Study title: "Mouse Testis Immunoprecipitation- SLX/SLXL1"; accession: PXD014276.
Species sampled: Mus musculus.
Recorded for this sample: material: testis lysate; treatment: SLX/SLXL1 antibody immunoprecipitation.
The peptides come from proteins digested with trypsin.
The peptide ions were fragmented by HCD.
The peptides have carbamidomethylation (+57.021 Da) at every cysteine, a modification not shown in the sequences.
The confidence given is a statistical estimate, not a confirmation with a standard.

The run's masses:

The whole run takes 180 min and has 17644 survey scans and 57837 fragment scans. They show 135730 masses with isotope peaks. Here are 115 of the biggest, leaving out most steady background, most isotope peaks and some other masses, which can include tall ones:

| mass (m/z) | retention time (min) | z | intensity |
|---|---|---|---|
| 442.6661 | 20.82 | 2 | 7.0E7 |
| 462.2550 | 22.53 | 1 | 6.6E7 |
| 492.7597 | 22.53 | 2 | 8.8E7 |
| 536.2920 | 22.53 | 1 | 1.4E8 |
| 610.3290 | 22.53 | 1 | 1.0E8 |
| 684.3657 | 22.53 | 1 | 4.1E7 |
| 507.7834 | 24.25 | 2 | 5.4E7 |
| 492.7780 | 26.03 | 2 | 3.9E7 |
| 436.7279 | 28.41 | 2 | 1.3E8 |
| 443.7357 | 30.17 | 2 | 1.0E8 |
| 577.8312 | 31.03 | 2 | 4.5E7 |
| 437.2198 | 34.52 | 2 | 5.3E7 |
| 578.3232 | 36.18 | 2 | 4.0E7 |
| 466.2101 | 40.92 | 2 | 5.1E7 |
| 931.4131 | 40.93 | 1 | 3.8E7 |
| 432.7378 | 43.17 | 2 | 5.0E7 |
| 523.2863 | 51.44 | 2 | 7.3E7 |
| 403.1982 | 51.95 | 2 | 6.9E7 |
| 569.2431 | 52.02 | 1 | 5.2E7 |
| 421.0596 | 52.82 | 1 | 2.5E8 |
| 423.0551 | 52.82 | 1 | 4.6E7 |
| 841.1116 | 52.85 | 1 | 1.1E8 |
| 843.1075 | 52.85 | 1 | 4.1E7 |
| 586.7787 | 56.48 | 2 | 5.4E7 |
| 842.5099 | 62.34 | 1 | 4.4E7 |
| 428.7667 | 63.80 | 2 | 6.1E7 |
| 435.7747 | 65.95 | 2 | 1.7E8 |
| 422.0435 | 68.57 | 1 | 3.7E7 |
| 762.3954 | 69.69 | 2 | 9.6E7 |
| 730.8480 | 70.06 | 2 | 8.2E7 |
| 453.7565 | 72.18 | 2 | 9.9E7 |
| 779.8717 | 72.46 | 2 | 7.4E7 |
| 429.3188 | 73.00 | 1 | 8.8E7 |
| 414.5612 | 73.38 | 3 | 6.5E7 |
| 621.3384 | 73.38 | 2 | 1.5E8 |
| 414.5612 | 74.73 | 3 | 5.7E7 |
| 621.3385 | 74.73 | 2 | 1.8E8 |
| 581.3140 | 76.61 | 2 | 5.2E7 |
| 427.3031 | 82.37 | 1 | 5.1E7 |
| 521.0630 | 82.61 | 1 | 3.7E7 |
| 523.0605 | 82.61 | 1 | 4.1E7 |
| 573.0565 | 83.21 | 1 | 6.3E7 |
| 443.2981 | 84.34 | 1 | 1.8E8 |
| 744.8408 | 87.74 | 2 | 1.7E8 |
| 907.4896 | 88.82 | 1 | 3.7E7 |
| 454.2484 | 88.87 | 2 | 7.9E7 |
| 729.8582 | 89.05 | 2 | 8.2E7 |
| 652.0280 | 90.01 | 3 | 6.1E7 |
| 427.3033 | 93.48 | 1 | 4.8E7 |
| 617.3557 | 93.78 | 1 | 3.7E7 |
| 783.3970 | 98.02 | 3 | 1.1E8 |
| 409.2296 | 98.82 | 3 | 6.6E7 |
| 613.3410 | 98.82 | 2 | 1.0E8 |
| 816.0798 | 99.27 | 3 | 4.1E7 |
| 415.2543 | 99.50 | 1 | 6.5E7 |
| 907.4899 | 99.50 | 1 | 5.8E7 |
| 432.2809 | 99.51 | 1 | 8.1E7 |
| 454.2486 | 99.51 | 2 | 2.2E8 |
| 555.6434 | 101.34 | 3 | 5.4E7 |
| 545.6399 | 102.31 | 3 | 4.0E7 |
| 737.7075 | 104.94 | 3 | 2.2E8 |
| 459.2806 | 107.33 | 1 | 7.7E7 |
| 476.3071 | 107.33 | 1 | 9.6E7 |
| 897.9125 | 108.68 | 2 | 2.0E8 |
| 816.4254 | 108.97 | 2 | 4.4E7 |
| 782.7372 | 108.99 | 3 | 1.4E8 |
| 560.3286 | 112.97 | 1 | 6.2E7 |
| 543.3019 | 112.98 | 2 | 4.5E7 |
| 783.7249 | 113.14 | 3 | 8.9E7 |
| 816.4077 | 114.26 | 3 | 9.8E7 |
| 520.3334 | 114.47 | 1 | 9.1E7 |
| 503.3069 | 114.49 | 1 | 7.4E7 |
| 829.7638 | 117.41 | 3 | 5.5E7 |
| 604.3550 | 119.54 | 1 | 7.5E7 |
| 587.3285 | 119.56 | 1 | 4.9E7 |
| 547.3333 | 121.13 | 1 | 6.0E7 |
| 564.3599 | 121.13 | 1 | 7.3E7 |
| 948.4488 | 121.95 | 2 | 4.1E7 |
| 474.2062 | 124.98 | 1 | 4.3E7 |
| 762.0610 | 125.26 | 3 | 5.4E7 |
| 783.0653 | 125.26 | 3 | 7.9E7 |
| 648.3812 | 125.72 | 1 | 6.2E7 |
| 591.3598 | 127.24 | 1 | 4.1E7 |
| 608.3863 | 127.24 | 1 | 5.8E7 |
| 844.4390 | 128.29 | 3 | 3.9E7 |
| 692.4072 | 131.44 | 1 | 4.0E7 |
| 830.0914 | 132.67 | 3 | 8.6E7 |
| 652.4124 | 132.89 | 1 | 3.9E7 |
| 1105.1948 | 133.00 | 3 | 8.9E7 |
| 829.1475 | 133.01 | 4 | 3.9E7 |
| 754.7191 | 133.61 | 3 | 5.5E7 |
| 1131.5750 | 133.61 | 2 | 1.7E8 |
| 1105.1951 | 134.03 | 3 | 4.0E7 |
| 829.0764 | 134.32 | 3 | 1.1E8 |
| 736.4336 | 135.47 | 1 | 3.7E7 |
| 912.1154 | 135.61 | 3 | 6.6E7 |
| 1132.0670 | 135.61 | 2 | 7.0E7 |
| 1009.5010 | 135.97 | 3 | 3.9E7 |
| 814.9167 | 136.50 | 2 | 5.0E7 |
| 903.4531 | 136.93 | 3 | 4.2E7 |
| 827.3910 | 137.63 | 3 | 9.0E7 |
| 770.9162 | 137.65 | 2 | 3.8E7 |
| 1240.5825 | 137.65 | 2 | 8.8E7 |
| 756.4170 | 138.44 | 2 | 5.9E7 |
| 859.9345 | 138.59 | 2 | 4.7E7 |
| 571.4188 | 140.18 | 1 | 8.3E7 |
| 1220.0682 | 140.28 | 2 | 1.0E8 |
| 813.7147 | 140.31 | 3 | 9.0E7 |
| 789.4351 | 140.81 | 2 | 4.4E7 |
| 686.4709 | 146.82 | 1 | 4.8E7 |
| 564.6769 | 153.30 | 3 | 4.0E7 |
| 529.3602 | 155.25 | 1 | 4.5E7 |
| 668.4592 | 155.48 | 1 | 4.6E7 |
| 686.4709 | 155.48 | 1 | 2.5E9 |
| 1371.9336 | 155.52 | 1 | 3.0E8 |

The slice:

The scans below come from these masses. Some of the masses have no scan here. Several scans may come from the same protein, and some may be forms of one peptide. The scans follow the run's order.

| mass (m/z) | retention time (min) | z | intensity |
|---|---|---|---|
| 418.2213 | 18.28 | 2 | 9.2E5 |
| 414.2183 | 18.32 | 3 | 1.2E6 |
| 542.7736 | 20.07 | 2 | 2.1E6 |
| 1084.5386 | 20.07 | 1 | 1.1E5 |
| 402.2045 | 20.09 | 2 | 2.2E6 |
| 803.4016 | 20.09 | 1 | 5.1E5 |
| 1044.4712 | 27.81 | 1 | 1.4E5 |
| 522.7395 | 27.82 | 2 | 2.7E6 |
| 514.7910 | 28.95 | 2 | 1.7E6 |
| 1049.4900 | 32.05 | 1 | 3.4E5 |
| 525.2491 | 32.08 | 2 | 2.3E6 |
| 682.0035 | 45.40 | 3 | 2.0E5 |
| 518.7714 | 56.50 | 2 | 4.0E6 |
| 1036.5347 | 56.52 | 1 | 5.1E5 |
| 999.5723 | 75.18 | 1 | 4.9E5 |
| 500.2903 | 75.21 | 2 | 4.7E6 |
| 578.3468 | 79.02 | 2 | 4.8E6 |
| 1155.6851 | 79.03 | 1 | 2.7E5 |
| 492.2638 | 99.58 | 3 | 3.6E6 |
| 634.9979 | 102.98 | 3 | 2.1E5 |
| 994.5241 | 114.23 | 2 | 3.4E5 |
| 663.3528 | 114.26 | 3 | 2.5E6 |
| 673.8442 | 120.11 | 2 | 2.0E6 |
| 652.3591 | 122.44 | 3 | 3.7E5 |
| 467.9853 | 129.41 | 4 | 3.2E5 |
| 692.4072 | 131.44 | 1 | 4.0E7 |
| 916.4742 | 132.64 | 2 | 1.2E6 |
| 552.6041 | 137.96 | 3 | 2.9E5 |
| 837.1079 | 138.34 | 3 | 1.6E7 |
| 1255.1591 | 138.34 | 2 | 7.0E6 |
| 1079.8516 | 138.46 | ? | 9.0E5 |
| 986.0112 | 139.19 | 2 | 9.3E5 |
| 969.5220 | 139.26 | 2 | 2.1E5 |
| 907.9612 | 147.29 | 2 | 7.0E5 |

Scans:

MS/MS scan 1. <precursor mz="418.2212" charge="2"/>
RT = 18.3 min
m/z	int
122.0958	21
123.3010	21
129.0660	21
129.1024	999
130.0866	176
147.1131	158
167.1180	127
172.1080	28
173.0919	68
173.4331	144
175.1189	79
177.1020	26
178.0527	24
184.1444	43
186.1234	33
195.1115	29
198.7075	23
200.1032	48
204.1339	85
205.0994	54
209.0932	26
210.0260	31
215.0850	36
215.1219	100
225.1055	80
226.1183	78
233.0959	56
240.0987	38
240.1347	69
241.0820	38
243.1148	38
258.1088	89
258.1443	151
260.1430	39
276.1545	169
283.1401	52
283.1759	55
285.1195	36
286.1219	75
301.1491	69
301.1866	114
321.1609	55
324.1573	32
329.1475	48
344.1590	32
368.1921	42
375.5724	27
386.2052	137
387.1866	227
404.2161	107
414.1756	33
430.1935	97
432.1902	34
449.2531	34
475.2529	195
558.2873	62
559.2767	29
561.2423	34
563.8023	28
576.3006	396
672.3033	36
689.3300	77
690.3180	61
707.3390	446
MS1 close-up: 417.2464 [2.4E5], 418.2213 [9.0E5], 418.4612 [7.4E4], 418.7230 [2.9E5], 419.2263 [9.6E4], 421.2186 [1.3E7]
Putative peptide: KMTAQEK
Conf.: very high
Protein: Coiled-coil domain-containing protein 13 (Ccdc13, D3YV10)
Peak identities: 147.1131 is y1 | 276.1545 is y2 | 404.2161 is y3 | 475.2529 is y4 | 576.3006 is y5 | 707.3390 is y6 | 260.1430 is b2 | 689.3300 is b6 | 129.1024 is y1-H2O | 130.0866 is y1-NH3 | 258.1443 is y2-H2O | 386.2052 is y3-H2O | 387.1866 is y3-NH3 | 558.2873 is y5-H2O | 559.2767 is y5-NH3 | 690.3180 is y6-NH3 | 243.1148 is b2-NH3 | 672.3033 is b6-NH3 | 172.1080 is int. AQ-CO | 173.0919 is int. TA | 200.1032 is int. AQ | 205.0994 is int. MT-CO | 215.0850 is int. MT-H2O | 233.0959 is int. MT | 240.0987 is int. QE-H2O | 258.1088 is int. QE | 283.1401 is int. TAQ-H2O | 301.1491 is int. TAQ | 329.1475 is int. AQE | 430.1935 is int. TAQE | 432.1902 is int. MTAQ

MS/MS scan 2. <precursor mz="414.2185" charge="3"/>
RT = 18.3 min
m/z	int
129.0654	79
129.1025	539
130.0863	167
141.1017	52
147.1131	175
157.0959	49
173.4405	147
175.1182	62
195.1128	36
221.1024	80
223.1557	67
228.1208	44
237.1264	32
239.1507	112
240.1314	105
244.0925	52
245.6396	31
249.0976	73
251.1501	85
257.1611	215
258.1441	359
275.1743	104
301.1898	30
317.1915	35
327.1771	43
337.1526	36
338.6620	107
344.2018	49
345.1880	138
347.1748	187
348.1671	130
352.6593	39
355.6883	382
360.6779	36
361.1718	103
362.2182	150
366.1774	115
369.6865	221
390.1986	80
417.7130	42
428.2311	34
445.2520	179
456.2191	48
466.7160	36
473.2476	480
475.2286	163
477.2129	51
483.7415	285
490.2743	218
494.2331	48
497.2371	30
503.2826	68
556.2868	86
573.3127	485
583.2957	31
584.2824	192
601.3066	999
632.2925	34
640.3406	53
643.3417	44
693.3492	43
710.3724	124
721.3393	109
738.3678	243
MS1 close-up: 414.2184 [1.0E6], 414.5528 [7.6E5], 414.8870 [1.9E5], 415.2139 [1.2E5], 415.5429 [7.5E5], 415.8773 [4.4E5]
Putative peptide: RTSQQHLDQK
Conf.: very high
Protein: Coiled-coil domain-containing protein 13 (Ccdc13, D3YV10)
Peak identities: 147.1131 is y1 | 275.1743 is y2 | 390.1986 is y3 | 503.2826 is y4 | 640.3406 is y5 | 345.1880 is b3 | 473.2476 is b4 | 237.1264 is b4++ | 601.3066 is b5 | 738.3678 is b6 | 369.6865 is b6++ | 483.7415 is b8++ | 129.1025 is y1-H2O | 130.0863 is y1-NH3 | 257.1611 is y2-H2O | 258.1441 is y2-NH3 | 327.1771 is b3-H2O | 456.2191 is b4-NH3 | 228.1208 is b4-H2O++ | 583.2957 is b5-H2O | 584.2824 is b5-NH3 | 721.3393 is b6-NH3 | 360.6779 is b6-H2O++ | 361.1718 is b6-NH3++ | 417.7130 is b7-NH3++ | 475.2286 is b8-NH3++ | 317.1915 is a3 | 445.2520 is a4 | 573.3127 is a5 | 710.3724 is a6 | 223.1557 is int. HL-CO | 244.0925 is int. DQ | 251.1501 is int. HL | 366.1774 is int. HLD | 494.2331 is int. QHLD

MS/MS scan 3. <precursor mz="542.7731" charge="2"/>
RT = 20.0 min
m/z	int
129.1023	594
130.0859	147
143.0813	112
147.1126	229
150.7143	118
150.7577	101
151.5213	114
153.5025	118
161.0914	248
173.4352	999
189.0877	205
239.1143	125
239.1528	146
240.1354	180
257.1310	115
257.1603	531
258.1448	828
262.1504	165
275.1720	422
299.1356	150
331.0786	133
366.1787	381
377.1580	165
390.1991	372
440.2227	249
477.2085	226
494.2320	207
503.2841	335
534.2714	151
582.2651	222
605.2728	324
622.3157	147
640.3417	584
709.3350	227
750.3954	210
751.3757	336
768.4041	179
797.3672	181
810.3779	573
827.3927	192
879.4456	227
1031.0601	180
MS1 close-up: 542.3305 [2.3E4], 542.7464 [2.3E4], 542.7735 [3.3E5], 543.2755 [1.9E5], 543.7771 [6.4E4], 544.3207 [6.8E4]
Relative to scan 2, the neutral mass is about 156.10 Da lighter. Shared peaks include that scan's y1, y2, y3, y4 and y5. Shifted by that mass: scan 2's b3 to 189.0877 (b2 here), b6 to 582.2651 (b5 here).
Putative peptide: TSQQHLDQK
Conf.: very high
Protein: Coiled-coil domain-containing protein 13 (Ccdc13, D3YV10)
Peak identities: 147.1126 is y1 | 275.1720 is y2 | 390.1991 is y3 | 503.2841 is y4 | 640.3417 is y5 | 768.4041 is y6 | 189.0877 is b2 | 582.2651 is b5 | 810.3779 is b7 | 129.1023 is y1-H2O | 130.0859 is y1-NH3 | 257.1603 is y2-H2O | 258.1448 is y2-NH3 | 750.3954 is y6-H2O | 751.3757 is y6-NH3 | 440.2227 is y7-NH3++ | 299.1356 is b3-H2O | 161.0914 is a2 | 366.1787 is int. HLD

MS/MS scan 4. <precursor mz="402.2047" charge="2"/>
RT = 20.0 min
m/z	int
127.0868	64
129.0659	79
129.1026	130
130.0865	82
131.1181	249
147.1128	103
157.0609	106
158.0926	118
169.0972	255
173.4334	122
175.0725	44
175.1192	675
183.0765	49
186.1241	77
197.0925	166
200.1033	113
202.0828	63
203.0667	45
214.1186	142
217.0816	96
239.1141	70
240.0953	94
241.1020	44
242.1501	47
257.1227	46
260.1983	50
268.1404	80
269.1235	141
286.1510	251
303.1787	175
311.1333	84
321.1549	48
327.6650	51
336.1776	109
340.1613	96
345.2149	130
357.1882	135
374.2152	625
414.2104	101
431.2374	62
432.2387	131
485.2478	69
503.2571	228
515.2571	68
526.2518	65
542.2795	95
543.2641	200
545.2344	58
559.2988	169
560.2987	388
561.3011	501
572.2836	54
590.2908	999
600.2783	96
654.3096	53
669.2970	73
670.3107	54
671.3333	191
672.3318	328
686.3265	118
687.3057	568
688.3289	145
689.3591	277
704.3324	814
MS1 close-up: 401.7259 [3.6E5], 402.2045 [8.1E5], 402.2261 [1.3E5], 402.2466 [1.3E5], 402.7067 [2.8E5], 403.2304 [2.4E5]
Putative peptide: VNSEAQR
Conf.: very high
Protein: Coiled-coil domain-containing protein 13 (Ccdc13, D3YV10)
Peak identities: 175.1192 is y1 | 303.1787 is y2 | 374.2152 is y3 | 503.2571 is y4 | 590.2908 is y5 | 704.3324 is y6 | 214.1186 is b2 | 158.0926 is y1-NH3 | 286.1510 is y2-NH3 | 357.1882 is y3-NH3 | 485.2478 is y4-H2O | 572.2836 is y5-H2O | 686.3265 is y6-H2O | 687.3057 is y6-NH3 | 197.0925 is b2-NH3 | 186.1241 is a2 | 200.1033 is int. AQ | 202.0828 is int. NS | 217.0816 is int. SE

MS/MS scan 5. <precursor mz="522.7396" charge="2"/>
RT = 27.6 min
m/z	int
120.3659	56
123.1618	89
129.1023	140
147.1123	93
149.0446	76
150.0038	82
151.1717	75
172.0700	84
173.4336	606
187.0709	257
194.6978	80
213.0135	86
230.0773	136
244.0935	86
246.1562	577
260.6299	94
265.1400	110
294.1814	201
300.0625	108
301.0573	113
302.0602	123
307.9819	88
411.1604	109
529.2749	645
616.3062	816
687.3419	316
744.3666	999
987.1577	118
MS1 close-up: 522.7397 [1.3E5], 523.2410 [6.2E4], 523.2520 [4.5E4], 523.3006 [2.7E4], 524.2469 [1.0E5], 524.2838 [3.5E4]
Putative peptide: GGGEGASPADAR
Conf.: very high
Protein: Coiled-coil domain-containing protein 13 (Ccdc13, D3YV10)
Peak identities: 246.1562 is y2 | 529.2749 is y5 | 616.3062 is y6 | 687.3419 is y7 | 744.3666 is y8 | 172.0700 is b3 | 411.1604 is b6-H2O | 187.0709 is int. GE | 244.0935 is int. GGE

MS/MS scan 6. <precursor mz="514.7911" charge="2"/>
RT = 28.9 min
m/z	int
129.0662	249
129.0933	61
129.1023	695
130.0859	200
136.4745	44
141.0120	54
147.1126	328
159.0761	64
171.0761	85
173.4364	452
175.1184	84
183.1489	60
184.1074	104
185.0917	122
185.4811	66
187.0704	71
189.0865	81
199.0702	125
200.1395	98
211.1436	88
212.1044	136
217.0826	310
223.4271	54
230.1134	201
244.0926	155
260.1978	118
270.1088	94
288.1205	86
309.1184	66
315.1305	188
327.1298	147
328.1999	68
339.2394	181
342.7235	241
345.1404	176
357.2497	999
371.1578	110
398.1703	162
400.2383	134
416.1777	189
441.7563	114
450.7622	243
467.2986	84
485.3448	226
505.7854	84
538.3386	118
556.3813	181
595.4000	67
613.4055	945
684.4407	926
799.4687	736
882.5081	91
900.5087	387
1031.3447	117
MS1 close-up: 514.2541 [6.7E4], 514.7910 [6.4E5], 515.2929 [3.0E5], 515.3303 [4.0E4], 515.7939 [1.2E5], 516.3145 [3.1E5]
Putative peptide: GATDAGAKPLK
Conf.: very high
Protein: Coiled-coil domain-containing protein 13 (Ccdc13, D3YV10)
Peak identities: 147.1126 is y1 | 260.1978 is y2 | 357.2497 is y3 | 485.3448 is y4 | 556.3813 is y5 | 613.4055 is y6 | 684.4407 is y7 | 342.7235 is y7++ | 799.4687 is y8 | 400.2383 is y8++ | 900.5087 is y9 | 450.7622 is y9++ | 129.0662 is b2 | 230.1134 is b3 | 345.1404 is b4 | 416.1777 is b5 | 129.1023 is y1-H2O | 130.0859 is y1-NH3 | 339.2394 is y3-H2O | 882.5081 is y9-H2O | 441.7563 is y9-H2O++ | 212.1044 is b3-H2O | 327.1298 is b4-H2O | 398.1703 is b5-H2O | 505.7854 is prec-H2O++ | 159.0761 is int. DA-CO | 183.1489 is int. PL-CO | 187.0704 is int. DA | 189.0865 is int. TD-CO | 199.0702 is int. TD-H2O | 200.1395 is int. AK | 211.1436 is int. PL | 217.0826 is int. TD | 244.0926 is int. DAG | 270.1088 is int. ATD-H2O | 288.1205 is int. ATD | 315.1305 is int. DAGA | 328.1999 is int. AGAK

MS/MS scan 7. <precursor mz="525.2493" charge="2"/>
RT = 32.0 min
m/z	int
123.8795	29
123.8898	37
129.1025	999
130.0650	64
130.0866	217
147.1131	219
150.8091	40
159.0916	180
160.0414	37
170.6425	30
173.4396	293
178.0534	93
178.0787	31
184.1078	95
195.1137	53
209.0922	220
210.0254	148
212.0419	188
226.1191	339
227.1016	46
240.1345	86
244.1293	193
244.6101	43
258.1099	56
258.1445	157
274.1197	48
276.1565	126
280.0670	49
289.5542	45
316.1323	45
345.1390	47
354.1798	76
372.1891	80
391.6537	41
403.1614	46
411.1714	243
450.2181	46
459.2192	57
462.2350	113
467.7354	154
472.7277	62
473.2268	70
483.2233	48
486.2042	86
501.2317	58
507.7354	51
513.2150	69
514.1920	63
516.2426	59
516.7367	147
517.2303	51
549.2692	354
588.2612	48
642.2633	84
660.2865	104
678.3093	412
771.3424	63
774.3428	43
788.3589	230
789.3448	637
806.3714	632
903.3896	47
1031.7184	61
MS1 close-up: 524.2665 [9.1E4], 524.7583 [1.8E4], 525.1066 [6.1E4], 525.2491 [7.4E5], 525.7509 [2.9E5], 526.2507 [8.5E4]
Putative peptide: DKQESWEK
Conf.: very high
Protein: Coiled-coil domain-containing protein 13 (Ccdc13, D3YV10)
Peak identities: 147.1131 is y1 | 276.1565 is y2 | 462.2350 is y3 | 549.2692 is y4 | 678.3093 is y5 | 806.3714 is y6 | 467.7354 is y7++ | 244.1293 is b2 | 372.1891 is b3 | 501.2317 is b4 | 588.2612 is b5 | 774.3428 is b6 | 903.3896 is b7 | 129.1025 is y1-H2O | 130.0866 is y1-NH3 | 258.1445 is y2-H2O | 788.3589 is y6-H2O | 789.3448 is y6-NH3 | 459.2192 is y7-NH3++ | 226.1191 is b2-H2O | 227.1016 is b2-NH3 | 354.1798 is b3-H2O | 483.2233 is b4-H2O | 516.2426 is prec-H2O++ | 516.7367 is prec-NH3++ | 258.1099 is int. QE | 274.1197 is int. SW | 316.1323 is int. WE | 345.1390 is int. QES | 403.1614 is int. ESW | 159.0916 is immonium W

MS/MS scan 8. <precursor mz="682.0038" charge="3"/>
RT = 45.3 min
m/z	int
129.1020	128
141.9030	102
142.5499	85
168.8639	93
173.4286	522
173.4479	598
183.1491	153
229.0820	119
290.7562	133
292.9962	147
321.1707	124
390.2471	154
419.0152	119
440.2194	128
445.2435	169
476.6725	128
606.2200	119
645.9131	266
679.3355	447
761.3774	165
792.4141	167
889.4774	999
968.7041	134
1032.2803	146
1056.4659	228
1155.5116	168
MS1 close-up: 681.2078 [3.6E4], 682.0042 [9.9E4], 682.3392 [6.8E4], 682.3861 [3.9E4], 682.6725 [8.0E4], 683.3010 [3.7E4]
Putative peptide: (pyro)-QNKPAGSSSSEVPLSSDSRK
Conf.: high
Protein: Coiled-coil domain-containing protein 13 (Ccdc13, D3YV10)
Peak identities: 390.2471 is y3 | 679.3355 is y6 | 792.4141 is y7 | 889.4774 is y8 | 445.2435 is y8++ | 1056.4659 is b11 | 1155.5116 is b12 | 129.1020 is y1-H2O | 761.3774 is b16-H2O++

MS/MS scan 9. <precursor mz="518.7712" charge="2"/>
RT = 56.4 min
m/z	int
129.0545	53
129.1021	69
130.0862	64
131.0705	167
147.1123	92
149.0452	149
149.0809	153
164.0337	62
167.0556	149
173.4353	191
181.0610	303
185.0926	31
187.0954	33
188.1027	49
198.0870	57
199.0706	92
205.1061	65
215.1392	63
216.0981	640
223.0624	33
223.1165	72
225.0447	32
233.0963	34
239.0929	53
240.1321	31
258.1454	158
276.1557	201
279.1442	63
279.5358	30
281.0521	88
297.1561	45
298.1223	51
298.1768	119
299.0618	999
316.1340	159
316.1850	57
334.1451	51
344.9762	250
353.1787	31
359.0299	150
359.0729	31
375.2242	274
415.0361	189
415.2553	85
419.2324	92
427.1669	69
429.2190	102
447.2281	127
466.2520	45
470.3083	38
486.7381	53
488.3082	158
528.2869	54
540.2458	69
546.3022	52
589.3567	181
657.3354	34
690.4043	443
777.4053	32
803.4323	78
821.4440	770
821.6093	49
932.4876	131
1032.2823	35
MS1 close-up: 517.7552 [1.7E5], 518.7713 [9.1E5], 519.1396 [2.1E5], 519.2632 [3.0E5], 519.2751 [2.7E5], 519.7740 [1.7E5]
Putative peptide: SQMTTLVEK
Conf.: very high
Protein: Coiled-coil domain-containing protein 13 (Ccdc13, D3YV10)
Peak identities: 147.1123 is y1 | 276.1557 is y2 | 375.2242 is y3 | 488.3082 is y4 | 589.3567 is y5 | 690.4043 is y6 | 821.4440 is y7 | 216.0981 is b2 | 129.1021 is y1-H2O | 130.0862 is y1-NH3 | 258.1454 is y2-H2O | 803.4323 is y7-H2O | 466.2520 is y8-H2O++ | 198.0870 is b2-H2O | 199.0706 is b2-NH3 | 188.1027 is a2 | 215.1392 is int. TL | 233.0963 is int. MT | 298.1768 is int. TTL-H2O | 316.1340 is int. MTT-H2O | 316.1850 is int. TTL | 334.1451 is int. MTT | 415.2553 is int. TTLV | 447.2281 is int. MTTL

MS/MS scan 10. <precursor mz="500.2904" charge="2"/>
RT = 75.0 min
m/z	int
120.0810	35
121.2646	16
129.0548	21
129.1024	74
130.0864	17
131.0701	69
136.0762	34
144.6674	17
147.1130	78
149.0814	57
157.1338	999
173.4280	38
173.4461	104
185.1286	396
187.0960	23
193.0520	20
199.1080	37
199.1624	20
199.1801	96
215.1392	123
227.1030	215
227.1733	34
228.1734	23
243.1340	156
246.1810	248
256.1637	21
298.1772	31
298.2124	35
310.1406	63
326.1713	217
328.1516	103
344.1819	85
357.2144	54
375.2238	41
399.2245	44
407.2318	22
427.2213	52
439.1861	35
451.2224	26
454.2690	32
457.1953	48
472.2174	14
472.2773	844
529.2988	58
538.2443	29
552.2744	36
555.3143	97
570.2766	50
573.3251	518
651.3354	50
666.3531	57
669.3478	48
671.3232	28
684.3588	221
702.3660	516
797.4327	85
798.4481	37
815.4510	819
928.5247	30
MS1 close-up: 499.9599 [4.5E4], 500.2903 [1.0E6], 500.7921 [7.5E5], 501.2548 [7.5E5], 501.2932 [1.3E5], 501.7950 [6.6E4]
Putative peptide: ALLETPEVK
Conf.: very high
Protein: Coiled-coil domain-containing protein 13 (Ccdc13, D3YV10)
Peak identities: 147.1130 is y1 | 246.1810 is y2 | 375.2238 is y3 | 472.2773 is y4 | 573.3251 is y5 | 702.3660 is y6 | 815.4510 is y7 | 185.1286 is b2 | 298.2124 is b3 | 129.1024 is y1-H2O | 130.0864 is y1-NH3 | 357.2144 is y3-H2O | 454.2690 is y4-H2O | 555.3143 is y5-H2O | 684.3588 is y6-H2O | 797.4327 is y7-H2O | 399.2245 is y7-H2O++ | 157.1338 is a2 | 199.1080 is int. TP | 199.1801 is int. LL-CO | 215.1392 is int. LE-CO | 227.1030 is int. PE | 227.1733 is int. LL | 243.1340 is int. LE | 310.1406 is int. ETP-H2O | 326.1713 is int. PEV | 328.1516 is int. ETP | 344.1819 is int. LET | 427.2213 is int. TPEV | 457.1953 is int. ETPE

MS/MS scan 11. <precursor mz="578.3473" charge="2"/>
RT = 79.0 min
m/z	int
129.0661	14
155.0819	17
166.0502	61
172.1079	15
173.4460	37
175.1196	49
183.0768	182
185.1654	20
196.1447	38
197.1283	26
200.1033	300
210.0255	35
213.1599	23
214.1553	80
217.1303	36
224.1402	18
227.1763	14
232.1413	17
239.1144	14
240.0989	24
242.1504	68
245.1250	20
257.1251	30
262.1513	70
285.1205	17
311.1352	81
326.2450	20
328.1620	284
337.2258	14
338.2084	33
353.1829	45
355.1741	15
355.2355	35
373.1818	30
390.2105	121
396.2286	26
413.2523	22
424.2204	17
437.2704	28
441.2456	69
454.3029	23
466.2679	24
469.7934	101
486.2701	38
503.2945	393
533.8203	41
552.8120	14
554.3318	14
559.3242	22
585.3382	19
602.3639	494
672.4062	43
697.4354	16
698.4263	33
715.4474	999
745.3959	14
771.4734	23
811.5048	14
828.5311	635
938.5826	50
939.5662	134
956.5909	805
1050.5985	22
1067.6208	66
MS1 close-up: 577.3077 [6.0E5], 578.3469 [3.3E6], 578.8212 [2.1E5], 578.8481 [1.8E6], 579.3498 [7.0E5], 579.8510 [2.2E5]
Putative peptide: AQQILVLQSR
Conf.: very high
Protein: Coiled-coil domain-containing protein 13 (Ccdc13, D3YV10)
Peak identities: 175.1196 is y1 | 262.1513 is y2 | 390.2105 is y3 | 503.2945 is y4 | 602.3639 is y5 | 715.4474 is y6 | 828.5311 is y7 | 956.5909 is y8 | 200.1033 is b2 | 328.1620 is b3 | 441.2456 is b4 | 554.3318 is b5 | 245.1250 is y2-NH3 | 373.1818 is y3-NH3 | 486.2701 is y4-NH3 | 585.3382 is y5-NH3 | 697.4354 is y6-H2O | 698.4263 is y6-NH3 | 811.5048 is y7-NH3 | 938.5826 is y8-H2O | 939.5662 is y8-NH3 | 469.7934 is y8-H2O++ | 1067.6208 is y9-NH3 | 533.8203 is y9-H2O++ | 183.0768 is b2-NH3 | 311.1352 is b3-NH3 | 424.2204 is b4-NH3 | 172.1079 is a2 | 413.2523 is a4 | 185.1654 is int. LV-CO | 213.1599 is int. LV | 214.1553 is int. QI-CO | 227.1763 is int. IL | 242.1504 is int. QI | 257.1251 is int. QQ | 326.2450 is int. ILV | 355.2355 is int. QIL | 454.3029 is int. QILV

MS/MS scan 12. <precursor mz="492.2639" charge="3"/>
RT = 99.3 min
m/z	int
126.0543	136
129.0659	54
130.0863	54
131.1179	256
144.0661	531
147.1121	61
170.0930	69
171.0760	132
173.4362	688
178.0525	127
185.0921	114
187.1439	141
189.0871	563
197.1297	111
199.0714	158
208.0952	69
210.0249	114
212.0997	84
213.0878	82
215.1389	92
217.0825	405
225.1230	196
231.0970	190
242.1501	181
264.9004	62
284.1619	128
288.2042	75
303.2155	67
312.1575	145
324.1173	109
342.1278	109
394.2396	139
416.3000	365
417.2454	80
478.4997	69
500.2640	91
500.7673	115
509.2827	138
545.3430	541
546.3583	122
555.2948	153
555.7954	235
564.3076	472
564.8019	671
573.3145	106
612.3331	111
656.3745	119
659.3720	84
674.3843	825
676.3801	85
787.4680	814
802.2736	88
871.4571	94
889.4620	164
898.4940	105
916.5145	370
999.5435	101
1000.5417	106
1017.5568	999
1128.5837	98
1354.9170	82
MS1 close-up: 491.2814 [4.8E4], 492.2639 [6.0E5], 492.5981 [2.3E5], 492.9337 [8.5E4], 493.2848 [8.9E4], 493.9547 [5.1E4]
Putative peptide: DTLQTELEELRK
Conf.: very high
Protein: Coiled-coil domain-containing protein 13 (Ccdc13, D3YV10)
Peak identities: 147.1121 is y1 | 303.2155 is y2 | 416.3000 is y3 | 545.3430 is y4 | 674.3843 is y5 | 787.4680 is y6 | 394.2396 is y6++ | 916.5145 is y7 | 1017.5568 is y8 | 509.2827 is y8++ | 573.3145 is y9++ | 217.0825 is b2 | 130.0863 is y1-NH3 | 656.3745 is y5-H2O | 898.4940 is y7-H2O | 999.5435 is y8-H2O | 1000.5417 is y8-NH3 | 500.7673 is y8-NH3++ | 1128.5837 is y9-NH3 | 564.3076 is y9-H2O++ | 564.8019 is y9-NH3++ | 199.0714 is b2-H2O | 312.1575 is b3-H2O | 189.0871 is a2 | 187.1439 is int. TL-CO | 197.1297 is int. TL-H2O | 213.0878 is int. TE-H2O | 215.1389 is int. TL | 231.0970 is int. TE | 242.1501 is int. LQ

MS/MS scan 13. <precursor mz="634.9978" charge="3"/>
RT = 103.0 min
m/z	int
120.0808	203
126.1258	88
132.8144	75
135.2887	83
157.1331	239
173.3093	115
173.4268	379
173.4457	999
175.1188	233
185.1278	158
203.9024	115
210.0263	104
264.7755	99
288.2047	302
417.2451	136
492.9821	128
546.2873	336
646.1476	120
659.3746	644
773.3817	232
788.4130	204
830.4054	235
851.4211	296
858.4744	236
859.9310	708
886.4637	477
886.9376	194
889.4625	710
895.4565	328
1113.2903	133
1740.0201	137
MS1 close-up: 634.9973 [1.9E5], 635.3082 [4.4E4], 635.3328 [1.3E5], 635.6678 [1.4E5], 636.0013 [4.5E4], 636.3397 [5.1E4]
Putative peptide: LASERDTLQTELEELR
Conf.: very high
Protein: Coiled-coil domain-containing protein 13 (Ccdc13, D3YV10)
Peak identities: 175.1188 is y1 | 288.2047 is y2 | 417.2451 is y3 | 546.2873 is y4 | 659.3746 is y5 | 788.4130 is y6 | 889.4625 is y7 | 859.9310 is y14++ | 895.4565 is y15++ | 185.1278 is b2 | 773.3817 is b7 | 886.4637 is b8 | 851.4211 is y14-NH3++ | 886.9376 is y15-NH3++ | 157.1331 is a2

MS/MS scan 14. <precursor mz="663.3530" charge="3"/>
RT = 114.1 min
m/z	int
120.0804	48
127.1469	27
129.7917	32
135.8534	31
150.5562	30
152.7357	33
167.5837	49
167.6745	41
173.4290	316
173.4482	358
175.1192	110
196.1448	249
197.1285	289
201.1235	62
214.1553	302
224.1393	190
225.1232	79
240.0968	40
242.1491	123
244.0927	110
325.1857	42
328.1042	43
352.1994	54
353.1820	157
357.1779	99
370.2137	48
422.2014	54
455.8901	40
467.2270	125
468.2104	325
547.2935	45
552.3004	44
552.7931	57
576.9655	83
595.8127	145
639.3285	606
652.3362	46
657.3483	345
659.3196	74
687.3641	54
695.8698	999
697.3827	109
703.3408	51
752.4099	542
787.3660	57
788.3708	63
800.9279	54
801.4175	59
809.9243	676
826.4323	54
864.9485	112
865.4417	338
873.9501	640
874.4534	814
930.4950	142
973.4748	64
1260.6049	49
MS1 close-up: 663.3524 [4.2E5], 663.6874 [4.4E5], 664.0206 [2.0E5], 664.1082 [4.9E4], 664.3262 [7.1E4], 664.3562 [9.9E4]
Putative peptide: QLQDILSSLSVQEESRR
Conf.: very high
Protein: Coiled-coil domain-containing protein 13 (Ccdc13, D3YV10)
Peak identities: 175.1192 is y1 | 547.2935 is y4 | 552.3004 is y9++ | 595.8127 is y10++ | 639.3285 is y11++ | 695.8698 is y12++ | 752.4099 is y13++ | 809.9243 is y14++ | 873.9501 is y15++ | 930.4950 is y16++ | 242.1491 is b2 | 370.2137 is b3 | 659.3196 is y5-NH3 | 787.3660 is y6-NH3 | 973.4748 is y8-NH3 | 1260.6049 is y11-NH3 | 687.3641 is y12-NH3++ | 800.9279 is y14-H2O++ | 801.4175 is y14-NH3++ | 864.9485 is y15-H2O++ | 865.4417 is y15-NH3++ | 224.1393 is b2-H2O | 225.1232 is b2-NH3 | 352.1994 is b3-H2O | 353.1820 is b3-NH3 | 467.2270 is b4-H2O | 468.2104 is b4-NH3 | 214.1553 is a2 | 657.3483 is prec-H2O+++ | 201.1235 is int. LS | 244.0927 is int. QD | 357.1779 is int. LQD | 874.4534 is y15++ M+1

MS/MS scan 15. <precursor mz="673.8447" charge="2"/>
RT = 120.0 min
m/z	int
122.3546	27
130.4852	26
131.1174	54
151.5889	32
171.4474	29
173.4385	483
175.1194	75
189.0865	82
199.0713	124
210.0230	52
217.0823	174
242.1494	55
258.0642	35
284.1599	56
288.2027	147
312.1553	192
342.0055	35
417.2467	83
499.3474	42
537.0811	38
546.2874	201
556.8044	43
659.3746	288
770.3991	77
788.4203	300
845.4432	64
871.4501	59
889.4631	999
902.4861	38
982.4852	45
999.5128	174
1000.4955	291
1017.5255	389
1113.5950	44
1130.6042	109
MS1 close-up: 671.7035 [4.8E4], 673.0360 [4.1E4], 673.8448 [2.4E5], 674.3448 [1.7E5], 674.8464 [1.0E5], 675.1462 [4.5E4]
Against scan 12, the neutral mass is about 128.10 Da lighter. The peaks in common include scan 12's b2. Moved by the same mass: scan 12's y2 to 175.1194 (y1 here), y3 to 288.2027 (y2 here), y4 to 417.2467 (y3 here), y5 to 546.2874 (y4 here), y6 to 659.3746 (y5 here).
Putative peptide: DTLQTELEELR
Conf.: very high
Protein: Coiled-coil domain-containing protein 13 (Ccdc13, D3YV10)
Peak identities: 175.1194 is y1 | 288.2027 is y2 | 417.2467 is y3 | 546.2874 is y4 | 659.3746 is y5 | 788.4203 is y6 | 889.4631 is y7 | 1017.5255 is y8 | 1130.6042 is y9 | 217.0823 is b2 | 770.3991 is y6-H2O | 871.4501 is y7-H2O | 999.5128 is y8-H2O | 1000.4955 is y8-NH3 | 1113.5950 is y9-NH3 | 556.8044 is y9-H2O++ | 199.0713 is b2-H2O | 312.1553 is b3-H2O | 189.0865 is a2 | 242.1494 is int. LQ

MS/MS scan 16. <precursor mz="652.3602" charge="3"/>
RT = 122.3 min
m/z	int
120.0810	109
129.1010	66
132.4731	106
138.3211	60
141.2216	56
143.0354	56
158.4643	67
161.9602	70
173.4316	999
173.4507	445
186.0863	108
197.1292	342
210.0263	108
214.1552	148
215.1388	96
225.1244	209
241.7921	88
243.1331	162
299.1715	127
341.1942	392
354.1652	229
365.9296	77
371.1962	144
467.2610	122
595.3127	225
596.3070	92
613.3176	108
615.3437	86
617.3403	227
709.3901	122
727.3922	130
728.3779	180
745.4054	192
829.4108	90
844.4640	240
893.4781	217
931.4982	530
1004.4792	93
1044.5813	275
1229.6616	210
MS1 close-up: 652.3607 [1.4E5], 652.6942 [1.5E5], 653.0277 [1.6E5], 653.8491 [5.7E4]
Putative peptide: QLELEIGQLSVQYLHGK
Conf.: very high
Protein: Coiled-coil domain-containing protein 13 (Ccdc13, D3YV10)
Peak identities: 341.1942 is y3 | 617.3403 is y5 | 745.4054 is y6 | 844.4640 is y7 | 931.4982 is y8 | 1044.5813 is y9 | 1229.6616 is y11 | 615.3437 is y11++ | 371.1962 is b3 | 613.3176 is b5 | 129.1010 is y1-H2O | 728.3779 is y6-NH3 | 727.3922 is y13-H2O++ | 225.1244 is b2-NH3 | 354.1652 is b3-NH3 | 595.3127 is b5-H2O | 893.4781 is b8-H2O | 214.1552 is a2 | 186.0863 is int. GQ | 215.1388 is int. LE-CO | 243.1331 is int. LE | 299.1715 is int. IGQ

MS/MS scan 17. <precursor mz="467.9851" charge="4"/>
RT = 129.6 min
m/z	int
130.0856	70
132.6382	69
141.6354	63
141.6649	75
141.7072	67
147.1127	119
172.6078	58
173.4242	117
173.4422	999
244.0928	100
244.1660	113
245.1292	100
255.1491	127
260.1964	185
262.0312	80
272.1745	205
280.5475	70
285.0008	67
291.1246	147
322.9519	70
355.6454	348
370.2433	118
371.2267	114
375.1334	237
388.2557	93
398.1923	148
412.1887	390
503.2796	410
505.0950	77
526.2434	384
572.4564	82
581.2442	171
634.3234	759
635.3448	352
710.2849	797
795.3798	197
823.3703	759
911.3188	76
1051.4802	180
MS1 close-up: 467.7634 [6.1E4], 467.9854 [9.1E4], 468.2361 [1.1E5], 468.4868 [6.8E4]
Putative peptide: GRHDDELIDALMDQLK
Conf.: very high
Protein: Coiled-coil domain-containing protein 13 (Ccdc13, D3YV10)
Peak identities: 147.1127 is y1 | 260.1964 is y2 | 388.2557 is y3 | 503.2796 is y4 | 634.3234 is y5 | 581.2442 is b5 | 291.1246 is b5++ | 710.2849 is b6 | 355.6454 is b6++ | 823.3703 is b7 | 412.1887 is b7++ | 1051.4802 is b9 | 526.2434 is b9++ | 130.0856 is y1-NH3 | 370.2433 is y3-H2O | 371.2267 is y3-NH3 | 244.0928 is int. DQ | 375.1334 is int. MDQ

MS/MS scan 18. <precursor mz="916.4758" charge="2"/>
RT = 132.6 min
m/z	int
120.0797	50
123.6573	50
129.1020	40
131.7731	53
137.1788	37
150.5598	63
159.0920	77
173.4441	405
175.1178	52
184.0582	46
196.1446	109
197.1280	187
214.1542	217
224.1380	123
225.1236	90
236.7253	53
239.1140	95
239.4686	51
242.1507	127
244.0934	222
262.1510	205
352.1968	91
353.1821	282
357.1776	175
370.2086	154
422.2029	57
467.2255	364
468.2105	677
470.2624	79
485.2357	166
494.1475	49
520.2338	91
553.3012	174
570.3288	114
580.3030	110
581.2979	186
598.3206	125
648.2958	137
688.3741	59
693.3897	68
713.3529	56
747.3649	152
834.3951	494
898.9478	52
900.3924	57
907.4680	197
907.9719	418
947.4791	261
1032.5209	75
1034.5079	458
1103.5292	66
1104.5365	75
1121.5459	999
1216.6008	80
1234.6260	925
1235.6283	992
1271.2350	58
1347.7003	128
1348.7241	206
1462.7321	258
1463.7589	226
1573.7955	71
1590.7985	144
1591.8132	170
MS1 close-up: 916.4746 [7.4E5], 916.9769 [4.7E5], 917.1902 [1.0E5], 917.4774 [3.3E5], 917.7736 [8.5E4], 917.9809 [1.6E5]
Relative to scan 14, this peptide measures about 156.10 Da lighter. Recurring here: scan 14's b2, b3 and y1.
Putative peptide: QLQDILSSLSVQEESR
Conf.: very high
Protein: Coiled-coil domain-containing protein 13 (Ccdc13, D3YV10)
Peak identities: 175.1178 is y1 | 262.1510 is y2 | 520.2338 is y4 | 648.2958 is y5 | 747.3649 is y6 | 834.3951 is y7 | 947.4791 is y8 | 1034.5079 is y9 | 1121.5459 is y10 | 1234.6260 is y11 | 1347.7003 is y12 | 1462.7321 is y13 | 1590.7985 is y14 | 242.1507 is b2 | 370.2086 is b3 | 485.2357 is b4 | 598.3206 is b5 | 1103.5292 is y10-H2O | 224.1380 is b2-H2O | 225.1236 is b2-NH3 | 352.1968 is b3-H2O | 353.1821 is b3-NH3 | 467.2255 is b4-H2O | 468.2105 is b4-NH3 | 580.3030 is b5-H2O | 581.2979 is b5-NH3 | 693.3897 is b6-H2O | 214.1542 is a2 | 570.3288 is a5 | 907.4680 is prec-H2O++ | 244.0934 is int. QD | 357.1776 is int. LQD | 470.2624 is int. LQDI | 907.9719 is prec-H2O++ M+1 | 1104.5365 is y10-H2O M+1 | 1235.6283 is y11 M+1 | 1591.8132 is y14 M+1

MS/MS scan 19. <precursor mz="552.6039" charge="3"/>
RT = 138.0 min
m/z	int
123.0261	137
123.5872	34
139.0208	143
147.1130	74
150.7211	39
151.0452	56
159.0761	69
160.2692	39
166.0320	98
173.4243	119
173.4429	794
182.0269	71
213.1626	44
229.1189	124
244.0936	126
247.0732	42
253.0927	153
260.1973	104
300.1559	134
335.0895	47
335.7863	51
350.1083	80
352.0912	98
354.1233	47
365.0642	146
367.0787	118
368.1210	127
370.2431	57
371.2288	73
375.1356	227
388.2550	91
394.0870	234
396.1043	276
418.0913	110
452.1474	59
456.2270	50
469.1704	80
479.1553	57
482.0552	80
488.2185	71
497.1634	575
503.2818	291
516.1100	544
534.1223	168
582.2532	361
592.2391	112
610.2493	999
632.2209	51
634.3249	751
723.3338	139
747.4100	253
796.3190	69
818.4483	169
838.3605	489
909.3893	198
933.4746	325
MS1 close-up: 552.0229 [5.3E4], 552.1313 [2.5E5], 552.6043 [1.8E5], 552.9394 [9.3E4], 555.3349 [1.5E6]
Compared with scan 17, the neutral mass is about 213.12 Da lighter. The peaks in common include scan 17's y1, y2, y3, y4 and y5. Moved by the same mass: scan 17's b5 to 368.1210 (b3 here), b6 to 497.1634 (b4 here), b7 to 610.2493 (b5 here), b9 to 838.3605 (b7 here).
Putative peptide: HDDELIDALMDQLK
Conf.: very high
Protein: Coiled-coil domain-containing protein 13 (Ccdc13, D3YV10)
Peak identities: 147.1130 is y1 | 260.1973 is y2 | 388.2550 is y3 | 503.2818 is y4 | 634.3249 is y5 | 747.4100 is y6 | 818.4483 is y7 | 933.4746 is y8 | 253.0927 is b2 | 368.1210 is b3 | 497.1634 is b4 | 610.2493 is b5 | 723.3338 is b6 | 838.3605 is b7 | 909.3893 is b8 | 370.2431 is y3-H2O | 371.2288 is y3-NH3 | 350.1083 is b3-H2O | 479.1553 is b4-H2O | 592.2391 is b5-H2O | 469.1704 is a4 | 582.2532 is a5 | 229.1189 is int. ID | 244.0936 is int. DQ | 247.0732 is int. MD | 300.1559 is int. IDA | 375.1356 is int. MDQ | 488.2185 is int. LMDQ

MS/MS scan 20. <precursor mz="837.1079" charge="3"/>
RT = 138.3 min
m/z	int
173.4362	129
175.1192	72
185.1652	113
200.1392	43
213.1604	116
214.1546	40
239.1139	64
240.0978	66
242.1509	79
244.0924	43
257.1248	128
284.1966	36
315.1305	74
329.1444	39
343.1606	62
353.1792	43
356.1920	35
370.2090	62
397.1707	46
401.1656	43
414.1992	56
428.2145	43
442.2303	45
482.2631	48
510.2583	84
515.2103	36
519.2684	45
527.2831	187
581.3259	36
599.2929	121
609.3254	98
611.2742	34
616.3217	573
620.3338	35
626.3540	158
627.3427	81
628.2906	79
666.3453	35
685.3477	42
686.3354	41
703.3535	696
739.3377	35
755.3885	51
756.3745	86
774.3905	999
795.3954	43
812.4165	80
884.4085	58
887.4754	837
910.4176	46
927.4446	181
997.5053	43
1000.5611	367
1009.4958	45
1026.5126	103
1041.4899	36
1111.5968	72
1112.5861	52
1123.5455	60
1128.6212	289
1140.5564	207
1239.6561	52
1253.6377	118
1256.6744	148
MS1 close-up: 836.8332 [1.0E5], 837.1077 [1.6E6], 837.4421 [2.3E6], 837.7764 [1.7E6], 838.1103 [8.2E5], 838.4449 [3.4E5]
Putative peptide: VLANEVGEDVNIQQLLASPGTWR
Conf.: very high
Protein: Coiled-coil domain-containing protein 13 (Ccdc13, D3YV10)
Peak identities: 175.1192 is y1 | 519.2684 is y4 | 616.3217 is y5 | 703.3535 is y6 | 774.3905 is y7 | 887.4754 is y8 | 1000.5611 is y9 | 1128.6212 is y10 | 1256.6744 is y11 | 213.1604 is b2 | 284.1966 is b3 | 527.2831 is b5 | 626.3540 is b6 | 812.4165 is b8 | 927.4446 is b9 | 1026.5126 is b10 | 1140.5564 is b11 | 1253.6377 is b12 | 599.2929 is y5-NH3 | 685.3477 is y6-H2O | 756.3745 is y7-H2O | 1111.5968 is y10-NH3 | 1239.6561 is y11-NH3 | 620.3338 is y11-NH3++ | 510.2583 is b5-NH3 | 609.3254 is b6-NH3 | 666.3453 is b7-NH3 | 795.3954 is b8-NH3 | 910.4176 is b9-NH3 | 185.1652 is a2 | 214.1546 is int. IQ-CO | 242.1509 is int. IQ | 244.0924 is int. NE | 257.1248 is int. QQ | 315.1305 is int. ANE | 329.1444 is int. DVN | 343.1606 is int. NEV | 356.1920 is int. NIQ | 370.2090 is int. IQQ | 401.1656 is int. VGED | 414.1992 is int. ANEV | 428.2145 is int. LANE | 442.2303 is int. DVNI

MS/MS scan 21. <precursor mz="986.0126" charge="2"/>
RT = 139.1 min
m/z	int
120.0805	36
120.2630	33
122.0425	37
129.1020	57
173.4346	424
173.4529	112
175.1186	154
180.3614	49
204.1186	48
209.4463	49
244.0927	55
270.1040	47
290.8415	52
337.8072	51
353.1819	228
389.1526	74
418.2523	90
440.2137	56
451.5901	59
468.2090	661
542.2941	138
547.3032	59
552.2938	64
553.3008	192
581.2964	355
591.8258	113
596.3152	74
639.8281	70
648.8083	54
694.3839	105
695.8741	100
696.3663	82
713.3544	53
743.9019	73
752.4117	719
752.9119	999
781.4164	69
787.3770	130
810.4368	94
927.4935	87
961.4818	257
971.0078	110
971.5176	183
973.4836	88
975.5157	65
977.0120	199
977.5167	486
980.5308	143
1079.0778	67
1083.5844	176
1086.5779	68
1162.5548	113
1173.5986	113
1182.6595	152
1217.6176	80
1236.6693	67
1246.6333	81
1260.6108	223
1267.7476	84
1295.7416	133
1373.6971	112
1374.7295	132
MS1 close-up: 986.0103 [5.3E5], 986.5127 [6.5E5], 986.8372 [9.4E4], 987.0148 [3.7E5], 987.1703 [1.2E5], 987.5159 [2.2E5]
Compared with scan 14, this peptide measures about 17.03 Da lighter. Shared peaks include scan 14's y1, y4, y9++, y12++ and y13++. Moved by the same mass: scan 14's b3 to 353.1819.
Putative peptide: (pyro)-QLQDILSSLSVQEESRR
Conf.: very high
Protein: Coiled-coil domain-containing protein 13 (Ccdc13, D3YV10)
Peak identities: 175.1186 is y1 | 418.2523 is y3 | 547.3032 is y4 | 552.2938 is y9++ | 695.8741 is y12++ | 752.4117 is y13++ | 353.1819 is b3 | 468.2090 is b4 | 581.2964 is b5 | 694.3839 is b6 | 781.4164 is b7 | 787.3770 is y6-NH3 | 973.4836 is y8-NH3 | 1173.5986 is y10-NH3 | 1260.6108 is y11-NH3 | 1373.6971 is y12-NH3 | 743.9019 is y13-NH3++ | 440.2137 is a4 | 553.3008 is a5 | 977.0120 is prec-H2O++ | 977.5167 is prec-NH3++ | 244.0927 is int. QD | 752.9119 is y13++ M+1

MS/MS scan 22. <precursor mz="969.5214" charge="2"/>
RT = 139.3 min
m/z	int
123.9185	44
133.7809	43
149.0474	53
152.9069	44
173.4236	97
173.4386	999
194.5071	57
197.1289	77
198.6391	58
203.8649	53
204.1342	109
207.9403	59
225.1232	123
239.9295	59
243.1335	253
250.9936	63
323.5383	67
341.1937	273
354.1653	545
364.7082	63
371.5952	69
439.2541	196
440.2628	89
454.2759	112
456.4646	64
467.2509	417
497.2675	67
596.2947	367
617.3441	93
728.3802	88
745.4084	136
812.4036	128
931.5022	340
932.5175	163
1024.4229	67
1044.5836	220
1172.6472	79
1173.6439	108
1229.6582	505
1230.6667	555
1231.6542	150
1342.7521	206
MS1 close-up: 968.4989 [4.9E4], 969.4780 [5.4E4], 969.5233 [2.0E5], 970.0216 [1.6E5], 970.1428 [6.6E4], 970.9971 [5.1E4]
Against scan 16, the neutral mass is about 17.03 Da lighter. Recurring here: that scan's y3, y5, y6, y8, y9 and y11. Moved by the same mass: that scan's b3 to 354.1653, b5 to 596.2947.
Putative peptide: (pyro)-QLELEIGQLSVQYLHGK
Conf.: very high
Protein: Coiled-coil domain-containing protein 13 (Ccdc13, D3YV10)
Peak identities: 204.1342 is y2 | 341.1937 is y3 | 454.2759 is y4 | 617.3441 is y5 | 745.4084 is y6 | 931.5022 is y8 | 1044.5836 is y9 | 1172.6472 is y10 | 1229.6582 is y11 | 1342.7521 is y12 | 225.1232 is b2 | 354.1653 is b3 | 467.2509 is b4 | 596.2947 is b5 | 728.3802 is y6-NH3 | 197.1289 is a2 | 439.2541 is a4 | 243.1335 is int. LE | 1173.6439 is y10 M+1 | 1230.6667 is y11 M+1

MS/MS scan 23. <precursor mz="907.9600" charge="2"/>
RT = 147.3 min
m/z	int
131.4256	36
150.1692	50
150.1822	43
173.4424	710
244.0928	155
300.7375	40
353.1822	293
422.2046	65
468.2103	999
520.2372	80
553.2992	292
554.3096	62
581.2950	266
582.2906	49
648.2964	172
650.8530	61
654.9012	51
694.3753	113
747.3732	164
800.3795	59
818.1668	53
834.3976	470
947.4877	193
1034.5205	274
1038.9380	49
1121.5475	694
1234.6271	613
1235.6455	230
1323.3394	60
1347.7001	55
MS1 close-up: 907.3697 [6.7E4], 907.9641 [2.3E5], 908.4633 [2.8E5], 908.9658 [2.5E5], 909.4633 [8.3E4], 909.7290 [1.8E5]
Against scan 18, this peptide measures about 17.03 Da lighter. Recurring here: that scan's y5, y6, y7, y8, y9, y10, y11 and y12. Shifted by that mass: that scan's b3 to 353.1822, b4 to 468.2103, b5 to 581.2950.
Putative peptide: (pyro)-QLQDILSSLSVQEESR
Conf.: very high
Protein: Coiled-coil domain-containing protein 13 (Ccdc13, D3YV10)
Peak identities: 520.2372 is y4 | 648.2964 is y5 | 747.3732 is y6 | 834.3976 is y7 | 947.4877 is y8 | 1034.5205 is y9 | 1121.5475 is y10 | 1234.6271 is y11 | 1347.7001 is y12 | 353.1822 is b3 | 468.2103 is b4 | 581.2950 is b5 | 694.3753 is b6 | 553.2992 is a5 | 244.0928 is int. QD

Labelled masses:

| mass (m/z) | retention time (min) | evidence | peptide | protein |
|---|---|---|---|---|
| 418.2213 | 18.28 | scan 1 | KMTAQEK | Ccdc13 |
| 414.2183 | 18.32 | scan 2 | RTSQQHLDQK | Ccdc13 |
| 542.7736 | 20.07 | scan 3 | TSQQHLDQK | Ccdc13 |
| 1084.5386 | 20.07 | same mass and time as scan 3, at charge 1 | TSQQHLDQK | Ccdc13 |
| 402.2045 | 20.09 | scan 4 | VNSEAQR | Ccdc13 |
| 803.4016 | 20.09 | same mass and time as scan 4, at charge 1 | VNSEAQR | Ccdc13 |
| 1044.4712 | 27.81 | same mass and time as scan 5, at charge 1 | GGGEGASPADAR | Ccdc13 |
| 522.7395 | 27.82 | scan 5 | GGGEGASPADAR | Ccdc13 |
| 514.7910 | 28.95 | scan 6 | GATDAGAKPLK | Ccdc13 |
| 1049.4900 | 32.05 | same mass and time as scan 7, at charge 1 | DKQESWEK | Ccdc13 |
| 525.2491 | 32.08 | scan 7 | DKQESWEK | Ccdc13 |
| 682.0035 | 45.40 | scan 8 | (pyro)-QNKPAGSSSSEVPLSSDSRK | Ccdc13 |
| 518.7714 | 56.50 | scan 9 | SQMTTLVEK | Ccdc13 |
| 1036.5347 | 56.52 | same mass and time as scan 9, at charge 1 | SQMTTLVEK | Ccdc13 |
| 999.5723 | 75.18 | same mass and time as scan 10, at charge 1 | ALLETPEVK | Ccdc13 |
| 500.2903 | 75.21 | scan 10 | ALLETPEVK | Ccdc13 |
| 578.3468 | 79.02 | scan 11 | AQQILVLQSR | Ccdc13 |
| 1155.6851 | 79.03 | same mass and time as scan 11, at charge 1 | AQQILVLQSR | Ccdc13 |
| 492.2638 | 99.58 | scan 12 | DTLQTELEELRK | Ccdc13 |
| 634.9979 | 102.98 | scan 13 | LASERDTLQTELEELR | Ccdc13 |
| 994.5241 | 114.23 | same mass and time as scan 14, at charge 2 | QLQDILSSLSVQEESRR | Ccdc13 |
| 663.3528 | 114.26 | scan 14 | QLQDILSSLSVQEESRR | Ccdc13 |
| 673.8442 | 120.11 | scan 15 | DTLQTELEELR | Ccdc13 |
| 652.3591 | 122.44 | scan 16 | QLELEIGQLSVQYLHGK | Ccdc13 |
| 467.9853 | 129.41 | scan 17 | GRHDDELIDALMDQLK | Ccdc13 |
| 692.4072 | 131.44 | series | likely an ethoxylated polymer, in a series 44.026 Da apart in neutral mass | - |
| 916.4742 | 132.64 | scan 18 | QLQDILSSLSVQEESR | Ccdc13 |
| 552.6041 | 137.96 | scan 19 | HDDELIDALMDQLK | Ccdc13 |
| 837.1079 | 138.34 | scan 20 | VLANEVGEDVNIQQLLASPGTWR | Ccdc13 |
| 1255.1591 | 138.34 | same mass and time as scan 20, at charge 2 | VLANEVGEDVNIQQLLASPGTWR | Ccdc13 |
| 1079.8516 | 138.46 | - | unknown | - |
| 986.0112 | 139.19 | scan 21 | (pyro)-QLQDILSSLSVQEESRR | Ccdc13 |
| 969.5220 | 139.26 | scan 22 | (pyro)-QLELEIGQLSVQYLHGK | Ccdc13 |
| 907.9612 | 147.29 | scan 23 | (pyro)-QLQDILSSLSVQEESR | Ccdc13 |

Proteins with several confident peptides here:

- Scans 1, 2, 3, 4, 5, 6, 7, 8, 9, 10, 11, 12, 13, 14, 15, 16, 17, 18, 19, 20, 21, 22 and 23: 20 peptides of Coiled-coil domain-containing protein 13 (Ccdc13, D3YV10). These scans cover residues 183-193, 200-208, 241-263, 266-275, 287-312, 323-347, 368-425 and 446-474 of its 709 residues.